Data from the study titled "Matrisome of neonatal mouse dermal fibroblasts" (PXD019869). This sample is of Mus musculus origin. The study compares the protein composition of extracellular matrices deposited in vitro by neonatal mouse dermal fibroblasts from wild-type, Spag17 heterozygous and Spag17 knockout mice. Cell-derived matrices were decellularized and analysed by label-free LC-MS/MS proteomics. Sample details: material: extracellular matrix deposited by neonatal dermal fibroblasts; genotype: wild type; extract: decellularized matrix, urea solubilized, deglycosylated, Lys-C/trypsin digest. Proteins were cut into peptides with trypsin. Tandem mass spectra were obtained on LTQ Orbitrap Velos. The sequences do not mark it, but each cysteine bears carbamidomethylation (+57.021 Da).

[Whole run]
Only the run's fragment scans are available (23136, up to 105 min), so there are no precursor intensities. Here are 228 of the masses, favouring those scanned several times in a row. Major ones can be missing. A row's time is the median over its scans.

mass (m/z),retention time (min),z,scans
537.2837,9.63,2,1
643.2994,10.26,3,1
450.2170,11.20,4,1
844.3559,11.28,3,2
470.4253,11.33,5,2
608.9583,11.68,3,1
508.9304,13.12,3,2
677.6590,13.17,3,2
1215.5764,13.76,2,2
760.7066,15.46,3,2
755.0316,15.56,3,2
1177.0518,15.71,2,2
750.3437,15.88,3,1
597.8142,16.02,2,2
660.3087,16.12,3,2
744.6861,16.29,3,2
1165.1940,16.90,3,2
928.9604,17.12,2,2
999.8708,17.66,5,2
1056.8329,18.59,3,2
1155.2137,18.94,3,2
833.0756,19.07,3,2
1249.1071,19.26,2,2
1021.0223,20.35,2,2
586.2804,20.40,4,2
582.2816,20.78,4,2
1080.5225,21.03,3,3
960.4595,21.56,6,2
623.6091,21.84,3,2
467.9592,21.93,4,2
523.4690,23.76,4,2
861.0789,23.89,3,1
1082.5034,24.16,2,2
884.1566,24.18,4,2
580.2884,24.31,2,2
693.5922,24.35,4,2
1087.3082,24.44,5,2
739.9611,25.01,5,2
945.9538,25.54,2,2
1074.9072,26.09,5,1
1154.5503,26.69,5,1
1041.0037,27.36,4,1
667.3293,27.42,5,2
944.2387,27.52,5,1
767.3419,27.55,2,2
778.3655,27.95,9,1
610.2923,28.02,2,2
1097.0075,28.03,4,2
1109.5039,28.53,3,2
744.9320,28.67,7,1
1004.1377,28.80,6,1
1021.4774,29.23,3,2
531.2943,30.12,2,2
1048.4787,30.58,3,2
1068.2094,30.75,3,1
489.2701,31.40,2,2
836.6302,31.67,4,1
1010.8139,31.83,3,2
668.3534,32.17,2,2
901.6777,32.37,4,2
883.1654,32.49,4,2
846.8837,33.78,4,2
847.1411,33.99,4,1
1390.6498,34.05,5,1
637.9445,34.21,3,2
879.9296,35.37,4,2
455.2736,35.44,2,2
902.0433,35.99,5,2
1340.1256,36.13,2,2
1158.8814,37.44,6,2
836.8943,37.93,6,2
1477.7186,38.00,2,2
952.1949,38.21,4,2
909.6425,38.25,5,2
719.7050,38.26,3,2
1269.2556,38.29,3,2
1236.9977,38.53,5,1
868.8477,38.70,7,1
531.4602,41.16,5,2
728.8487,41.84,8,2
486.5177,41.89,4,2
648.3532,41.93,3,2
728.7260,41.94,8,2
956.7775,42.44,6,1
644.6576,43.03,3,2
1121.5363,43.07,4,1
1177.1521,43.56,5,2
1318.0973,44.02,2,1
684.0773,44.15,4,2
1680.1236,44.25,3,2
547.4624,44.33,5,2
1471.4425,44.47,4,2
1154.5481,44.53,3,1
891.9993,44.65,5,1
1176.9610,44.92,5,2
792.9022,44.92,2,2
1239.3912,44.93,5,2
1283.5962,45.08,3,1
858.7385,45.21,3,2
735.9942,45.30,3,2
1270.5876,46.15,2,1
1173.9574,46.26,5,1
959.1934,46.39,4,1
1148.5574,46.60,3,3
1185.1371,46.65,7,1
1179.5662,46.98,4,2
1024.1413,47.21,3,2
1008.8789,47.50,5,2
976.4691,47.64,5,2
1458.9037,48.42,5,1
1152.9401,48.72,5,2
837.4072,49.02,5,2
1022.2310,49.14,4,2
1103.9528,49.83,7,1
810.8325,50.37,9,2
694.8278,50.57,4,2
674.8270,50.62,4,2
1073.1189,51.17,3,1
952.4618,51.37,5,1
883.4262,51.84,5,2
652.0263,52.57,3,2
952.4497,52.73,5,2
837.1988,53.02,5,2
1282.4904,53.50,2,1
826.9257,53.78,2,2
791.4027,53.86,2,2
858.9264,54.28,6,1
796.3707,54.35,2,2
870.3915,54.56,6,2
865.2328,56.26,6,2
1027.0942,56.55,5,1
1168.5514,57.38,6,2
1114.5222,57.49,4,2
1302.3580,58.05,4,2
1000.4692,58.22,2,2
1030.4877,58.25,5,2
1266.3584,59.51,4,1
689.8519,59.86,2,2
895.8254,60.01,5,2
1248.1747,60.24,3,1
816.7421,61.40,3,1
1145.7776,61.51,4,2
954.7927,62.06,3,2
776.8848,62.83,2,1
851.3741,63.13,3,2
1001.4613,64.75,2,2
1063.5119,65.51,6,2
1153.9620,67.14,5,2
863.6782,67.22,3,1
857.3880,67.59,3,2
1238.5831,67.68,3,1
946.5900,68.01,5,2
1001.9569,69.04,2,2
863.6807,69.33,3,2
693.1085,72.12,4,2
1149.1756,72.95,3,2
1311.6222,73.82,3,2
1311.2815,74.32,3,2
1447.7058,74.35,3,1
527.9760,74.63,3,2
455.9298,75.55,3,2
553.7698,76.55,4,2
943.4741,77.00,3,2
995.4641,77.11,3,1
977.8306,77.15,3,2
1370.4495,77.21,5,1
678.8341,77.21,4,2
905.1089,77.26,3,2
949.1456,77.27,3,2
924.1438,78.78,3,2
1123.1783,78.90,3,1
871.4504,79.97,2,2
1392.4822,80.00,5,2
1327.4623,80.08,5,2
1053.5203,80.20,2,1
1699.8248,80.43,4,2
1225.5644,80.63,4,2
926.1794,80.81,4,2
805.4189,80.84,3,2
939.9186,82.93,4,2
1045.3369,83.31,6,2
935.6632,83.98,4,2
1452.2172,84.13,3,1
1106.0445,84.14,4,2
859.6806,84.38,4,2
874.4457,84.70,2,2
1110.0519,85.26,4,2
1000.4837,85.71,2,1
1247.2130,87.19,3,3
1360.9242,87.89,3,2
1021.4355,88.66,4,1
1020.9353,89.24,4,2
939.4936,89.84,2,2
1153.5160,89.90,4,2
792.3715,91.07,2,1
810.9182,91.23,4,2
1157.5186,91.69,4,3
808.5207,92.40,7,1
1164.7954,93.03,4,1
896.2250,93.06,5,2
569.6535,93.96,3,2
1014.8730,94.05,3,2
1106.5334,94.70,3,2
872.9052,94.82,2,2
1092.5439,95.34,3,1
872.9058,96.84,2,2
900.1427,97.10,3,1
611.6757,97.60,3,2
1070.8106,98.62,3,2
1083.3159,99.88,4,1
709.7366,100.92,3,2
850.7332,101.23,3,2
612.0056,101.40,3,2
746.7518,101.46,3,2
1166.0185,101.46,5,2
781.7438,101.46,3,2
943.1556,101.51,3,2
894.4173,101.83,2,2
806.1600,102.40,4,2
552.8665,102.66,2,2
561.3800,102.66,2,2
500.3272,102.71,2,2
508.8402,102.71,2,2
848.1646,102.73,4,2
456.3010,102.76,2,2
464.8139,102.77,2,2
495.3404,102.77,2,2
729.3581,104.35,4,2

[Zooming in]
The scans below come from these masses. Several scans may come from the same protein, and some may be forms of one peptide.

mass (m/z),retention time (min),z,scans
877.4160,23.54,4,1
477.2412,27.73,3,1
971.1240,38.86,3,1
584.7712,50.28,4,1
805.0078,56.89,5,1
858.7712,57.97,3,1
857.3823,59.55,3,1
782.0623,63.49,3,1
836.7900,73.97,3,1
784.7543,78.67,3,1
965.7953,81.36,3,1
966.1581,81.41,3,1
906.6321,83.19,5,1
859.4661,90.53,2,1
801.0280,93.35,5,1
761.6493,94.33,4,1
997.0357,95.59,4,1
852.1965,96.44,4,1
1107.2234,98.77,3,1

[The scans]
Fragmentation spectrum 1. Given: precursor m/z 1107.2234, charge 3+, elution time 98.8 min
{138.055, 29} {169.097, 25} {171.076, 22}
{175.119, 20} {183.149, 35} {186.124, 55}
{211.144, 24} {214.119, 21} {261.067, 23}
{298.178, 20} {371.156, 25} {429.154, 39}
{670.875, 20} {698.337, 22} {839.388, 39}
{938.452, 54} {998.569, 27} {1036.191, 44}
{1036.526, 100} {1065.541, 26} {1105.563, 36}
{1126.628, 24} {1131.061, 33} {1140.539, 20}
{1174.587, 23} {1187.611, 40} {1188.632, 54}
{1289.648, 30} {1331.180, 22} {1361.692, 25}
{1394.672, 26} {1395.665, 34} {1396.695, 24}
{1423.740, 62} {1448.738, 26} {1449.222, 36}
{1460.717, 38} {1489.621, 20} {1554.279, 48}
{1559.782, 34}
Interpretation: NVPLSSGSGFIMSEAGLIVTNAHVVSSSSTASGR
Probability correct: 90%
Source protein: Serine protease HTRA3 (Htra3, Q9D236)
Assigned peaks: y1+ 175.12, a2+ 186.12, b2+ 214.12, int. PLS 298.18, y9+ 839.39, y10+ 938.45, y32+++ 1036.19, y32+++ 13C 1036.53, y22++ 1065.54, y23++ 1131.06, y12+ 1174.59, y24++ 1187.61, y26++ 1289.65, y28++ 1361.69, y29-NH3++ 1396.70, y15+ 1460.72, y16+ 1559.78

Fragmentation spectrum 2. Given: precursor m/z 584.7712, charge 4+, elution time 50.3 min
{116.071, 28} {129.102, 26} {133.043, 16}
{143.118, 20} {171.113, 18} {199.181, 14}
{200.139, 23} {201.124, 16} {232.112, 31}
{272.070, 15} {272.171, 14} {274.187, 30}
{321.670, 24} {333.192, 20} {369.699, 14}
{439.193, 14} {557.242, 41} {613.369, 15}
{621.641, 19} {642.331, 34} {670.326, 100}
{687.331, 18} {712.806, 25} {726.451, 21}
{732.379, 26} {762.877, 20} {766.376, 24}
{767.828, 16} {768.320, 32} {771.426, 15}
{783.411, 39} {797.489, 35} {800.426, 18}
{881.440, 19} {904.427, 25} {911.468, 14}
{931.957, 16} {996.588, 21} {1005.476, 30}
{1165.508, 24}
Interpretation: DNRGNLLQCVCTGN(+0.98)GRGEWK at M+1
Probability correct: 90%
Source protein: Fibronectin (Fn1, P11276)
Assigned peaks: y1-H2O+ 129.10, Imm-C(cam) 133.04, y2+ 333.19, b5+ 557.24, a6+ 642.33, b6+ 670.33, y12++ 712.81, y6+ 732.38, y13-H2O++ 767.83, y13-NH3++ 768.32, b7+ 783.41, y8+ 904.43, b8+ 911.47, y9+ 1005.48, y10+ 1165.51

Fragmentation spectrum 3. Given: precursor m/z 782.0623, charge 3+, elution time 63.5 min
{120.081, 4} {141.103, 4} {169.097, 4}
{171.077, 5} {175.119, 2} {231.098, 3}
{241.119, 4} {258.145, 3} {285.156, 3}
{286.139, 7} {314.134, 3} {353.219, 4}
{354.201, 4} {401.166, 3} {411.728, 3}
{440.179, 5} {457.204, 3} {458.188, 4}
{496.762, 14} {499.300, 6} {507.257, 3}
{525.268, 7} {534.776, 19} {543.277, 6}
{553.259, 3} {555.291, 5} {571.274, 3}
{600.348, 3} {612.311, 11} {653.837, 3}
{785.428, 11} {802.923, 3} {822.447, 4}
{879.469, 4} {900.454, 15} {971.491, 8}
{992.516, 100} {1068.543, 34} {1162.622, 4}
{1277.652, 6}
Interpretation: TETITGFQVDAIPAN(+0.98)GQTPVQR
Probability correct: 90%
Source protein: Fibronectin (Fn1, P11276)
Assigned peaks: Imm-F 120.08, y1+ 175.12, b2+ 231.10, int. VDA 286.14, b3-H2O+ 314.13, int. AIPA 353.22, y4+ 499.30, y10++ 534.78, y5+ 600.35, y7+ 785.43, y8+ 900.45, y9+ 971.49, y10+ 1068.54

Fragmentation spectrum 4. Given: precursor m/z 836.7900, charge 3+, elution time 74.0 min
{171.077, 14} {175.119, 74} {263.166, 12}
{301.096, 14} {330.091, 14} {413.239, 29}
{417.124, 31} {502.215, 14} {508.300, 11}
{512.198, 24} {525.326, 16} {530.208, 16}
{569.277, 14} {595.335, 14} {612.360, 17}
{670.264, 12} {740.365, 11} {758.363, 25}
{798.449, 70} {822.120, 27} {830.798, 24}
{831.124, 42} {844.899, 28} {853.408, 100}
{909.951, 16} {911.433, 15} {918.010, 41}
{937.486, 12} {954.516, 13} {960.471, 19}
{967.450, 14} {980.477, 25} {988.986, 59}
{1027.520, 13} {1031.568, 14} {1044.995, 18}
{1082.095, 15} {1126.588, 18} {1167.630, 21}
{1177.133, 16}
Interpretation: DTLTSRPAQGVITTLENVSPPRR
Probability correct: 90%
Source protein: Fibronectin (Fn1, P11276)
Assigned peaks: y1+ 175.12, y4++ 263.17, y7++ 413.24, y4-NH3+ 508.30, y4+ 525.33, y5-NH3+ 595.34, y5+ 612.36, y22+++ 798.45, precursor-H2O+++ 830.80, precursor-NH3+++ 831.12, y17++ 918.01, y8-NH3+ 937.49, y8+ 954.52, b10+ 1027.52, b11+ 1126.59, b22++ 1167.63

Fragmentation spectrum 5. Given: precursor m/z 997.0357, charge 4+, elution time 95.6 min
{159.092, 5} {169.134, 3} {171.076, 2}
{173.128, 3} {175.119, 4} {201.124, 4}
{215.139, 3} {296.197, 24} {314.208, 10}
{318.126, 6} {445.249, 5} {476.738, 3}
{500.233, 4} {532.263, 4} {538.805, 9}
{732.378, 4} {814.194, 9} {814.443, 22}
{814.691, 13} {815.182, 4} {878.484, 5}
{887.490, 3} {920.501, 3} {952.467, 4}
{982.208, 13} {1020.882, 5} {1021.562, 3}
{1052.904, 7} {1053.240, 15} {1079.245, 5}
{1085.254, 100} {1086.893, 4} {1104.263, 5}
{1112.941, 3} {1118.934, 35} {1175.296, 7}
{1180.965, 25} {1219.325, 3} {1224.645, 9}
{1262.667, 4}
Interpretation: VTIMWTPPDSVVSGYRVEVLPVSLPGEHGQRLPVNR
Probability correct: 90%
Source protein: Fibronectin (Fn1, P11276)
Assigned peaks: Imm-W 159.09, a2+ 173.13, y1+ 175.12, b2+ 201.12, int. TI 215.14, b3-H2O+ 296.20, b3+ 314.21, int. MW 318.13, b4+ 445.25, int. TIMW 532.26, y9++ 538.81, b6+ 732.38, y16++ 878.48, y27+++ 982.21, y29+++ 1052.90, y29+++ 13C 1053.24, y30+++ 1085.25, y31+++ 1118.93, y32+++ 1180.97, y33+++ 1224.65, y11+ 1262.67

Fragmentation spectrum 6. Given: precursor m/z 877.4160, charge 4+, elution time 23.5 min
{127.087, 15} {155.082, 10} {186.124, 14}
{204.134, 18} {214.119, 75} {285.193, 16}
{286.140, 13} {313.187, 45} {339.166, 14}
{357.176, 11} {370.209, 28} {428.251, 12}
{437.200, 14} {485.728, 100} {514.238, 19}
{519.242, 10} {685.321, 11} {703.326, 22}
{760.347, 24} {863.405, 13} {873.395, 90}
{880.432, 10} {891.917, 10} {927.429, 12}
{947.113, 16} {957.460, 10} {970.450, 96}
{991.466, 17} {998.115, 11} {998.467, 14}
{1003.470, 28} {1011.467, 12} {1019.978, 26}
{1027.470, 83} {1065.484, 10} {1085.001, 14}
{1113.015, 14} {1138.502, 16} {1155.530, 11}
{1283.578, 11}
Interpretation: no confident match

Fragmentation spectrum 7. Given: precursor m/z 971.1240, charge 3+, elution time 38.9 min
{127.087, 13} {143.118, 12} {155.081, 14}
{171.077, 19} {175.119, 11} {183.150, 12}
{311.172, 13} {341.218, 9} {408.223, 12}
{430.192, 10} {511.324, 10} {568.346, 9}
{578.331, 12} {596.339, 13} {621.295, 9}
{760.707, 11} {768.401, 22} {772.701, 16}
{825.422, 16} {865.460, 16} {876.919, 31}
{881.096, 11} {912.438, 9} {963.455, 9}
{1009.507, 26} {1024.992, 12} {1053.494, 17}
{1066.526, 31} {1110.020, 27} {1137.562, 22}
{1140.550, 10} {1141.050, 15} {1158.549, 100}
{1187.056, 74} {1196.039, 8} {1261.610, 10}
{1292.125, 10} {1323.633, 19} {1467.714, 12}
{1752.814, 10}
Interpretation: SRGTMPQPGAWPGASCAETPAREAGAAAR
Probability correct: 20%
Alternative assignments: GPIVM(+15.99)ELQTYRYHGHSMSDPGISYR at M+1 - 15%; GP(+15.99)IVMELQTYRYHGHSMSDPGISYR at M+1 - 10%
Assigned peaks (top candidate): y1+ 175.12, b9+ 912.44, b13+ 1323.63

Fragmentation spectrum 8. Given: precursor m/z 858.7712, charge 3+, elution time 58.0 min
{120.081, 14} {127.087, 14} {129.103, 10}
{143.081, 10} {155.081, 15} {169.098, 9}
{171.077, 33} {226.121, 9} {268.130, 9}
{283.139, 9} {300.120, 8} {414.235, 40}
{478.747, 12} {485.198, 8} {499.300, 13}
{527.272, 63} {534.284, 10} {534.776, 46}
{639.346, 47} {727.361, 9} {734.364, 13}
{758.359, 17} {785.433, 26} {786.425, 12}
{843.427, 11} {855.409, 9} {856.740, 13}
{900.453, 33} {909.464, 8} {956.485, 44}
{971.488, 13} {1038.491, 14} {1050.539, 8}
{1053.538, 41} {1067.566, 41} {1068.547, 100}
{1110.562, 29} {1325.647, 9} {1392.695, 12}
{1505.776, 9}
Interpretation: no peptide assigned

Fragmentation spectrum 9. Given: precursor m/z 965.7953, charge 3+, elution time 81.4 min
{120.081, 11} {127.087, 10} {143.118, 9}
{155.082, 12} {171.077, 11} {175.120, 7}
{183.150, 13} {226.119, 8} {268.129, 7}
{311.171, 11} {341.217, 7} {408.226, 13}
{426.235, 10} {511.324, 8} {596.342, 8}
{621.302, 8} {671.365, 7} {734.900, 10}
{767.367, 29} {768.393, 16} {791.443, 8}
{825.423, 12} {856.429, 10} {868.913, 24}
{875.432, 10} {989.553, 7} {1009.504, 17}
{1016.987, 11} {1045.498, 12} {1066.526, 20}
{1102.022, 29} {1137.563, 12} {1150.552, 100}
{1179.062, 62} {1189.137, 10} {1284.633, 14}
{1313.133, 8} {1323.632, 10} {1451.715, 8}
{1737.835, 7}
Interpretation: unassigned

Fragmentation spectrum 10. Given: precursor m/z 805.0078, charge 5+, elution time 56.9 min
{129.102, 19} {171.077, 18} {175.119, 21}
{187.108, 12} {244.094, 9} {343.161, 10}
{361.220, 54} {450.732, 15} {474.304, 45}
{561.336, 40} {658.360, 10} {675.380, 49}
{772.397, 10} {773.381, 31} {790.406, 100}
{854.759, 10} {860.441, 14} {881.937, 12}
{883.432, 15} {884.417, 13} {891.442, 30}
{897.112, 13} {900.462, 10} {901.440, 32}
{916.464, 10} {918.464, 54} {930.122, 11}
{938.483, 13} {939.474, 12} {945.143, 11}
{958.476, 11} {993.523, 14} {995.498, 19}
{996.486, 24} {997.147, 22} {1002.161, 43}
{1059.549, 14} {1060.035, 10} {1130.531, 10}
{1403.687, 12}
Interpretation: GDSPASSKPVSINYKTEIDKPSQMQVTDVQDNSISVR
Probability correct: 90%
Source protein: Fibronectin (Fn1, P11276)
Assigned peaks: y1+ 175.12, int. VS 187.11, int. QD 244.09, int. DVQ 343.16, y3+ 361.22, y8-H2O++ 450.73, y4+ 474.30, y5+ 561.34, y6+ 675.38, y7-H2O+ 772.40, y7-NH3+ 773.38, y7+ 790.41, b25+++ 897.11, y8-H2O+ 900.46, y8-NH3+ 901.44, y8+ 918.46, b19++ 995.50, b28+++ 1002.16, b20++ 1059.55, b14+ 1403.69

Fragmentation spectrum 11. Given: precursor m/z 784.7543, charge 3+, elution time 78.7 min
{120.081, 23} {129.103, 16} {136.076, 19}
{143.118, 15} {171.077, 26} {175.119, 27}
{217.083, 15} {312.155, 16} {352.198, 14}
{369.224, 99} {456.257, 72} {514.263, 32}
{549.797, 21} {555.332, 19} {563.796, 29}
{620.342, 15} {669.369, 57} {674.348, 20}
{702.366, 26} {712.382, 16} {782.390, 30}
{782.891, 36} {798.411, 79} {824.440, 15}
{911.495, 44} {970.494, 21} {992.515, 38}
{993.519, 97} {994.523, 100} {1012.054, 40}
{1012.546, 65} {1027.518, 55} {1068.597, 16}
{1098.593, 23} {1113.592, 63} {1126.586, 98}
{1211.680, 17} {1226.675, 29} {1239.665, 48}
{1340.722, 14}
Compared with scan 4, the neutral mass is about 156.11 Da lighter. Shared peaks include that scan's b10+, b11+ and y1+. Shifted by that mass: scan 4's y4+ to 369.22 (y3+ here), y5+ to 456.26 (y4+ here), y8+ to 798.41 (y7+ here).
Interpretation: DTLTSRPAQGVITTLENVSPPR
Probability correct: 99%
Source protein: Fibronectin (Fn1, P11276)
Assigned peaks: y1+ 175.12, b2+ 217.08, b3-H2O+ 312.16, y3-NH3+ 352.20, y3+ 369.22, y4+ 456.26, b10++ 514.26, y5+ 555.33, b11++ 563.80, b12++ 620.34, y6+ 669.37, b6+ 674.35, b14-H2O++ 712.38, y7+ 798.41, y8+ 911.50, b9+ 970.49, b19++ 992.52, y9-H2O+ 994.52, y19++ 1012.05, y9+ 1012.55, b10+ 1027.52, y20++ 1068.60, a11+ 1098.59, y10+ 1113.59, b11+ 1126.59, a12+ 1211.68, y11+ 1226.68, b12+ 1239.67, b13+ 1340.72

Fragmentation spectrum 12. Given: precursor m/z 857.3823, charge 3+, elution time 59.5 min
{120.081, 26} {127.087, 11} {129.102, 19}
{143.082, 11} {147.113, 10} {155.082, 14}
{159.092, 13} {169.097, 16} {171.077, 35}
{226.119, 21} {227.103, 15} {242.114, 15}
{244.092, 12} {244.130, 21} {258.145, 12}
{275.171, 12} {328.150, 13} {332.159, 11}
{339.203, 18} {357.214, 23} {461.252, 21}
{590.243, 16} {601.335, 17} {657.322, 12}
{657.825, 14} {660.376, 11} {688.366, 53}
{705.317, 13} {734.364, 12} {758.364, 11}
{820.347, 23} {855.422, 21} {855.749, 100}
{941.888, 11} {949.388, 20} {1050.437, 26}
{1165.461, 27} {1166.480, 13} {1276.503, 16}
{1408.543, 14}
Interpretation: DKLPAYPETFDQDTEDDEWQK
Probability correct: 99%
Source protein: Leucine-rich repeat-containing protein 17 (Lrrc17, Q9CXD9)
Assigned peaks: Imm-F 120.08, y1-H2O+ 129.10, y1+ 147.11, Imm-W 159.09, int. PA 169.10, b2-H2O+ 226.12, b2-NH3+ 227.10, int. DQ 244.09, b2+ 244.13, y2-NH3+ 258.15, y2+ 275.17, int. PET 328.15, int. PAY 332.16, b3-H2O+ 339.20, b3+ 357.21, y3+ 461.25, int. PETFD 590.24, a6+ 660.38, b6+ 688.37, y5+ 705.32, y6+ 820.35, y15++ 941.89, y7+ 949.39, y8+ 1050.44, y9+ 1165.46, y10-NH3+ 1276.50, y11+ 1408.54

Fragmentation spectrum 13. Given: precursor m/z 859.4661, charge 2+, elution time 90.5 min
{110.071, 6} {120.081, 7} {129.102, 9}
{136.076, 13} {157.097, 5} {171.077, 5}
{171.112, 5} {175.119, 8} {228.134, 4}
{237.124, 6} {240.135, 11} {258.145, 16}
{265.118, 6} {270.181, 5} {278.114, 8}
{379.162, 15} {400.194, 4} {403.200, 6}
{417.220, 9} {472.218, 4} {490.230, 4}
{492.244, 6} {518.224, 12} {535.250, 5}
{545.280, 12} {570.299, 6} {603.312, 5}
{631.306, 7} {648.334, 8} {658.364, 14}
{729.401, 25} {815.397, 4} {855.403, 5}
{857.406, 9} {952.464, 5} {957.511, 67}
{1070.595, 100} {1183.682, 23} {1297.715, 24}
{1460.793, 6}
Interpretation: GVTYNIIVEALQNQR
Probability correct: 99%
Source protein: Fibronectin (Fn1, P11276)
Assigned peaks: a2+ 129.10, Imm-Y 136.08, b2+ 157.10, y1+ 175.12, int. NI 228.13, int. TY-CO 237.12, b3-H2O+ 240.14, b3+ 258.15, int. TY 265.12, int. YN 278.11, int. TYN 379.16, y3-NH3+ 400.19, b4-H2O+ 403.20, y3+ 417.22, int. TYNI 492.24, b5-NH3+ 518.22, b5+ 535.25, y4+ 545.28, b6-NH3+ 631.31, b6+ 648.33, y5+ 658.36, y6+ 729.40, y8+ 957.51, y9+ 1070.60, y10+ 1183.68, y11+ 1297.72, y12+ 1460.79

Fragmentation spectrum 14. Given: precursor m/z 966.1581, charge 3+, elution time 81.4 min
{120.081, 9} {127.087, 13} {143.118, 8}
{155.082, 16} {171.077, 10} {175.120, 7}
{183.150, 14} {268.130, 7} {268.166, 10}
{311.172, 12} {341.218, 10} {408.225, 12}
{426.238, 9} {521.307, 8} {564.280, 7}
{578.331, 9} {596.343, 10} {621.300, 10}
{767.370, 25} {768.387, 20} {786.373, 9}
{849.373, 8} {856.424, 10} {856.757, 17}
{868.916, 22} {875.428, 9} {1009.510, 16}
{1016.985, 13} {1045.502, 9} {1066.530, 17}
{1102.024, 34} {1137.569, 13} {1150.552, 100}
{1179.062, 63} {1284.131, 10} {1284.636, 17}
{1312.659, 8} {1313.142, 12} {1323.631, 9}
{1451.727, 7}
Interpretation: GLTGPIGPPGPAGANGEKGEVGPPGPSGSTGAR
Probability correct: 60%
Source protein: Collagen alpha-1(II) chain (Col2a1, P28481), if the peptide is right
Assigned peaks: a2+ 143.12, y1+ 175.12, int. GPI 268.17, b4-H2O+ 311.17, b5-H2O+ 408.23, b5+ 426.24, b6-H2O+ 521.31, b7-H2O+ 578.33, b7+ 596.34, y19-NH3++ 868.92, y23-NH3++ 1016.99, y24-NH3++ 1045.50, y29++ 1284.64, y30++ 1313.14

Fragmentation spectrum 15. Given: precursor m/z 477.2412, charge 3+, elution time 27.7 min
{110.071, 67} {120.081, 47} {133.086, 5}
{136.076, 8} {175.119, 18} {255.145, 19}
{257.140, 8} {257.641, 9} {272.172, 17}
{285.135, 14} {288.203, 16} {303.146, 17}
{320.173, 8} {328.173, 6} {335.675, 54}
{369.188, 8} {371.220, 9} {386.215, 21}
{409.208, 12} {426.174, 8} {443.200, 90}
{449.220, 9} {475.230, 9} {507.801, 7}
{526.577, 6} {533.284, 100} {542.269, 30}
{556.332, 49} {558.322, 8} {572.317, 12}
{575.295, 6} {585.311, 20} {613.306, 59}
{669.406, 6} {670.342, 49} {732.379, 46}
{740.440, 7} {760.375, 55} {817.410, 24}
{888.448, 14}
Interpretation: RGNDVAFHFNPR
Probability correct: 99%
Source protein: Galectin-3 (Lgals3, P16110)
Assigned peaks: Imm-H 110.07, Imm-F 120.08, y1+ 175.12, y2-NH3+ 255.15, int. FH-CO 257.14, y2+ 272.17, int. FH 285.14, b3+ 328.17, y5++ 335.68, y3-NH3+ 369.19, y3+ 386.22, y6++ 409.21, b4-NH3+ 426.17, b4+ 443.20, b8++ 449.22, y4+ 533.28, b5+ 542.27, a6+ 585.31, b6+ 613.31, y5+ 670.34, a7+ 732.38, b7+ 760.38, y6+ 817.41, y7+ 888.45

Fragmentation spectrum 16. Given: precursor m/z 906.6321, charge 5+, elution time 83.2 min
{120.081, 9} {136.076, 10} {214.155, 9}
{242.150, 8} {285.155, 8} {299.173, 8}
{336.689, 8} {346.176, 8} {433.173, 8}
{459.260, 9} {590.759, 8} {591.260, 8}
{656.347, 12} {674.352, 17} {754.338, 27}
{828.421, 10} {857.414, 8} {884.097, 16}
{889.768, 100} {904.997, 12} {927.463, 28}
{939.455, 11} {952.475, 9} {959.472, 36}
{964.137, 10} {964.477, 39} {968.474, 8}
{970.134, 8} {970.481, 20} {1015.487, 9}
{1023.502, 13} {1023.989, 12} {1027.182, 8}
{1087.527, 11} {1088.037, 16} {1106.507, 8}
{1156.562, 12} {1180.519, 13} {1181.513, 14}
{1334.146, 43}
Interpretation: TPFITNPGYDTEN(+0.98)GIQLPGTTHQQPSVGQQMIFEEHGFRR
Probability correct: 50%
Alternative assignments: TPFITNPGYDTENGIQLPGTTHQQPSVGQQMIFEEHGFRR at M+1 - 25%; TPFITNPGYDTENGIQ(+0.98)LPGTTHQQPSVGQQMIFEEHGFRR - 10%
Source protein: Fibronectin (Fn1, P11276)
Assigned peaks (top candidate): Imm-F 120.08, Imm-Y 136.08, int. IQ-CO 214.16, int. IQ 242.15, int. VGQ 285.16, int. GIQ 299.17, y5++ 336.69, b3+ 346.18, int. PGYD 433.17, b4+ 459.26, b6-H2O+ 656.35, b6+ 674.35, b8+ 828.42, y22+++ 857.41, y23+++ 889.77, y24+++ 927.46, y16++ 959.47, y17++ 1023.50, y18++ 1087.53, y18++ 13C 1088.04, b10+ 1106.51, y23++ 1334.15

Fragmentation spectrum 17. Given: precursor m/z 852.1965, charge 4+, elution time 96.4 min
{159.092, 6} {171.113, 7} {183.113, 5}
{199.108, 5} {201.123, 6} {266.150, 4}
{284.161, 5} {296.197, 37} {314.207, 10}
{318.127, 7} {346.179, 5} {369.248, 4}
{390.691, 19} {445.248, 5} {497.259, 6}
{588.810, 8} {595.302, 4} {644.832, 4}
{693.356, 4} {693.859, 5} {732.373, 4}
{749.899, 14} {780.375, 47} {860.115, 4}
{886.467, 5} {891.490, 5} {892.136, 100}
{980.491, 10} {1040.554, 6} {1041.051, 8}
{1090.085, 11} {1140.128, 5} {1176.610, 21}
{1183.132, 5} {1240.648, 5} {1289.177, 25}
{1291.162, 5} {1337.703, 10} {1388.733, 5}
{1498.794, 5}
Relative to scan 5, this peptide measures about 579.36 Da lighter. Recurring here: that scan's b2+, b3+, b4+ and b6+. Moved by the same mass, divided by the ion's charge: scan 5's y16++ to 588.81 (y11++ here), y30+++ to 892.14 (y25+++ here).
Interpretation: VTIMWTPPDSVVSGYRVEVLPVSLPGEHGQR
Probability correct: 90%
Source protein: Fibronectin (Fn1, P11276)
Assigned peaks: Imm-W 159.09, int. TP-CO 171.11, b2-H2O+ 183.11, int. TP 199.11, b2+ 201.12, int. PVS-H2O 266.15, int. PVS 284.16, b3-H2O+ 296.20, b3+ 314.21, int. MW 318.13, int. TIM 346.18, y7++ 390.69, b4+ 445.25, y4+ 497.26, y11++ 588.81, b6+ 732.37, y7+ 780.38, y25+++ 892.14, y9+ 980.49, y19++ 1040.55, y19++ 13C 1041.05, y20++ 1090.09, y11+ 1176.61, y22++ 1183.13, y23++ 1240.65, y24++ 1289.18, y25++ 1337.70

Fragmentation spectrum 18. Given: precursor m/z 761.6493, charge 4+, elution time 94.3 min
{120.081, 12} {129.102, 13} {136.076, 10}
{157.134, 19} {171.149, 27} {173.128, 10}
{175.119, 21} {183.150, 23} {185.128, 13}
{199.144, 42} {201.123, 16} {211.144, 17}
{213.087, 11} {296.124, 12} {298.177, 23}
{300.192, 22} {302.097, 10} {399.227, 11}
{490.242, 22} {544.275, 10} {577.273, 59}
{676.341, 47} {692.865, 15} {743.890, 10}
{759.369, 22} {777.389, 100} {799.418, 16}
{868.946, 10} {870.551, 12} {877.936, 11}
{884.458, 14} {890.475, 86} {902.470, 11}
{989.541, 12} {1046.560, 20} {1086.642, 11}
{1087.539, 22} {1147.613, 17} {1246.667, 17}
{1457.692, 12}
Interpretation: VVTPLSPPTNLHLEAN(+0.98)PDTGVLTVSWER
Probability correct: 35%
Alternative assignments: VVTPLSPPTN(+0.98)LHLEANPDTGVLTVSWER - 30%; VVTPLSPPTNLHLEANPDTGVLTVSWER at M+1 - 15%
Source protein: Fibronectin (Fn1, P11276), if the peptide is right
Assigned peaks (top candidate): a2+ 171.15, int. VT-CO 173.13, y1+ 175.12, int. PL-CO 183.15, b2+ 199.14, int. VT 201.12, int. PL 211.14, int. N(+0.98)P 213.09, int. VTP 298.18, b3+ 300.19, int. TPLS 399.23, y3+ 490.24, y4+ 577.27, y5+ 676.34, y6+ 777.39, y7+ 890.48, y8+ 989.54, y9+ 1046.56, y10+ 1147.61, y13-NH3+ 1457.69

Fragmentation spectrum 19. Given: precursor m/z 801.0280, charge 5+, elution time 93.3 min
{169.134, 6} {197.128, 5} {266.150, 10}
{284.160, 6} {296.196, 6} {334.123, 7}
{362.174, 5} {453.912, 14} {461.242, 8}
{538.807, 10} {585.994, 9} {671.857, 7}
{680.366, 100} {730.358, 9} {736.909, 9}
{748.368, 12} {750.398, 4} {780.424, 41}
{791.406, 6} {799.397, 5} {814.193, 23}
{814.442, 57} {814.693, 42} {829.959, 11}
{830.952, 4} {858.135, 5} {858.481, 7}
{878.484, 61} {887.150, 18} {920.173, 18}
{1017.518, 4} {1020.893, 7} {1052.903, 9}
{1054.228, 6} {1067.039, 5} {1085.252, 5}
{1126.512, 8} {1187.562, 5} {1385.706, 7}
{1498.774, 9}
Against scan 5, the neutral mass is about 15.99 Da heavier. Shared peaks include scan 5's y9++, y16++, y29+++ and y30+++. Moved by the same mass: that scan's b4+ to 461.24, b6+ to 748.37.
Interpretation: VTIM(+15.99)WTPPDSVVSGYRVEVLPVSLPGEHGQRLPVNR
Probability correct: 90%
Source protein: Fibronectin (Fn1, P11276)
Assigned peaks: int. PV-CO 169.13, int. PV 197.13, int. PVS-H2O 266.15, int. PVS 284.16, b3-H2O+ 296.20, int. M(+15.99)W 334.12, int. TIM(+15.99) 362.17, y12+++ 453.91, b4+ 461.24, y9++ 538.81, y16+++ 585.99, y12-NH3++ 671.86, y12++ 680.37, b6-H2O+ 730.36, y13++ 736.91, b6+ 748.37, y14++ 780.42, y15++ 829.96, y23+++ 858.14, y16++ 878.48, y24+++ 887.15, y25+++ 920.17, y29+++ 1052.90, b19++ 1067.04, y30+++ 1085.25, b10-H2O+ 1126.51

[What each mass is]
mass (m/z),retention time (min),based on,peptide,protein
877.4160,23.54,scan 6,unassigned,-
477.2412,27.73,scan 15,RGNDVAFHFNPR,Lgals3
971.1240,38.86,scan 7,SRGTMPQPGAWPGASCAETPAREAGAAAR (only a guess),-
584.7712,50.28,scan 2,DNRGNLLQCVCTGN(+0.98)GRGEWK at M+1,Fn1
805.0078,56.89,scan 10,GDSPASSKPVSINYKTEIDKPSQMQVTDVQDNSISVR,Fn1
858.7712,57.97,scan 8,unassigned,-
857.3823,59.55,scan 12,DKLPAYPETFDQDTEDDEWQK,Lrrc17
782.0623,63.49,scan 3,TETITGFQVDAIPAN(+0.98)GQTPVQR,Fn1
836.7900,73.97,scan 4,DTLTSRPAQGVITTLENVSPPRR,Fn1
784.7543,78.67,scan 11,DTLTSRPAQGVITTLENVSPPR,Fn1
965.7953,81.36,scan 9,unassigned,-
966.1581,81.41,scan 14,GLTGPIGPPGPAGANGEKGEVGPPGPSGSTGAR (uncertain),"Col2a1, if the peptide is right"
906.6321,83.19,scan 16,TPFITNPGYDTEN(+0.98)GIQLPGTTHQQPSVGQQMIFEEHGFRR (modification uncertain),Fn1
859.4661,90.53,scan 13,GVTYNIIVEALQNQR,Fn1
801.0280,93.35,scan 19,VTIM(+15.99)WTPPDSVVSGYRVEVLPVSLPGEHGQRLPVNR,Fn1
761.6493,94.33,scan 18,VVTPLSPPTNLHLEAN(+0.98)PDTGVLTVSWER (only a guess),"Fn1, if the peptide is right"
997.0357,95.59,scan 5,VTIMWTPPDSVVSGYRVEVLPVSLPGEHGQRLPVNR,Fn1
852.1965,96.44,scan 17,VTIMWTPPDSVVSGYRVEVLPVSLPGEHGQR,Fn1
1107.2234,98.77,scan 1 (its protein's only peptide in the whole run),NVPLSSGSGFIMSEAGLIVTNAHVVSSSSTASGR,Htra3 (rests on one peptide)

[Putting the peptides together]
- Scans 2, 3, 4, 5, 10, 11, 13, 16, 17 and 19: 9 peptides of Fibronectin (Fn1, P11276). These scans cover residues 251-270, 922-957, 1615-1651, 1887-1909, 1928-1949, 2110-2149 and 2255-2269 of its 2477 residues. Scan 18 may belong here too.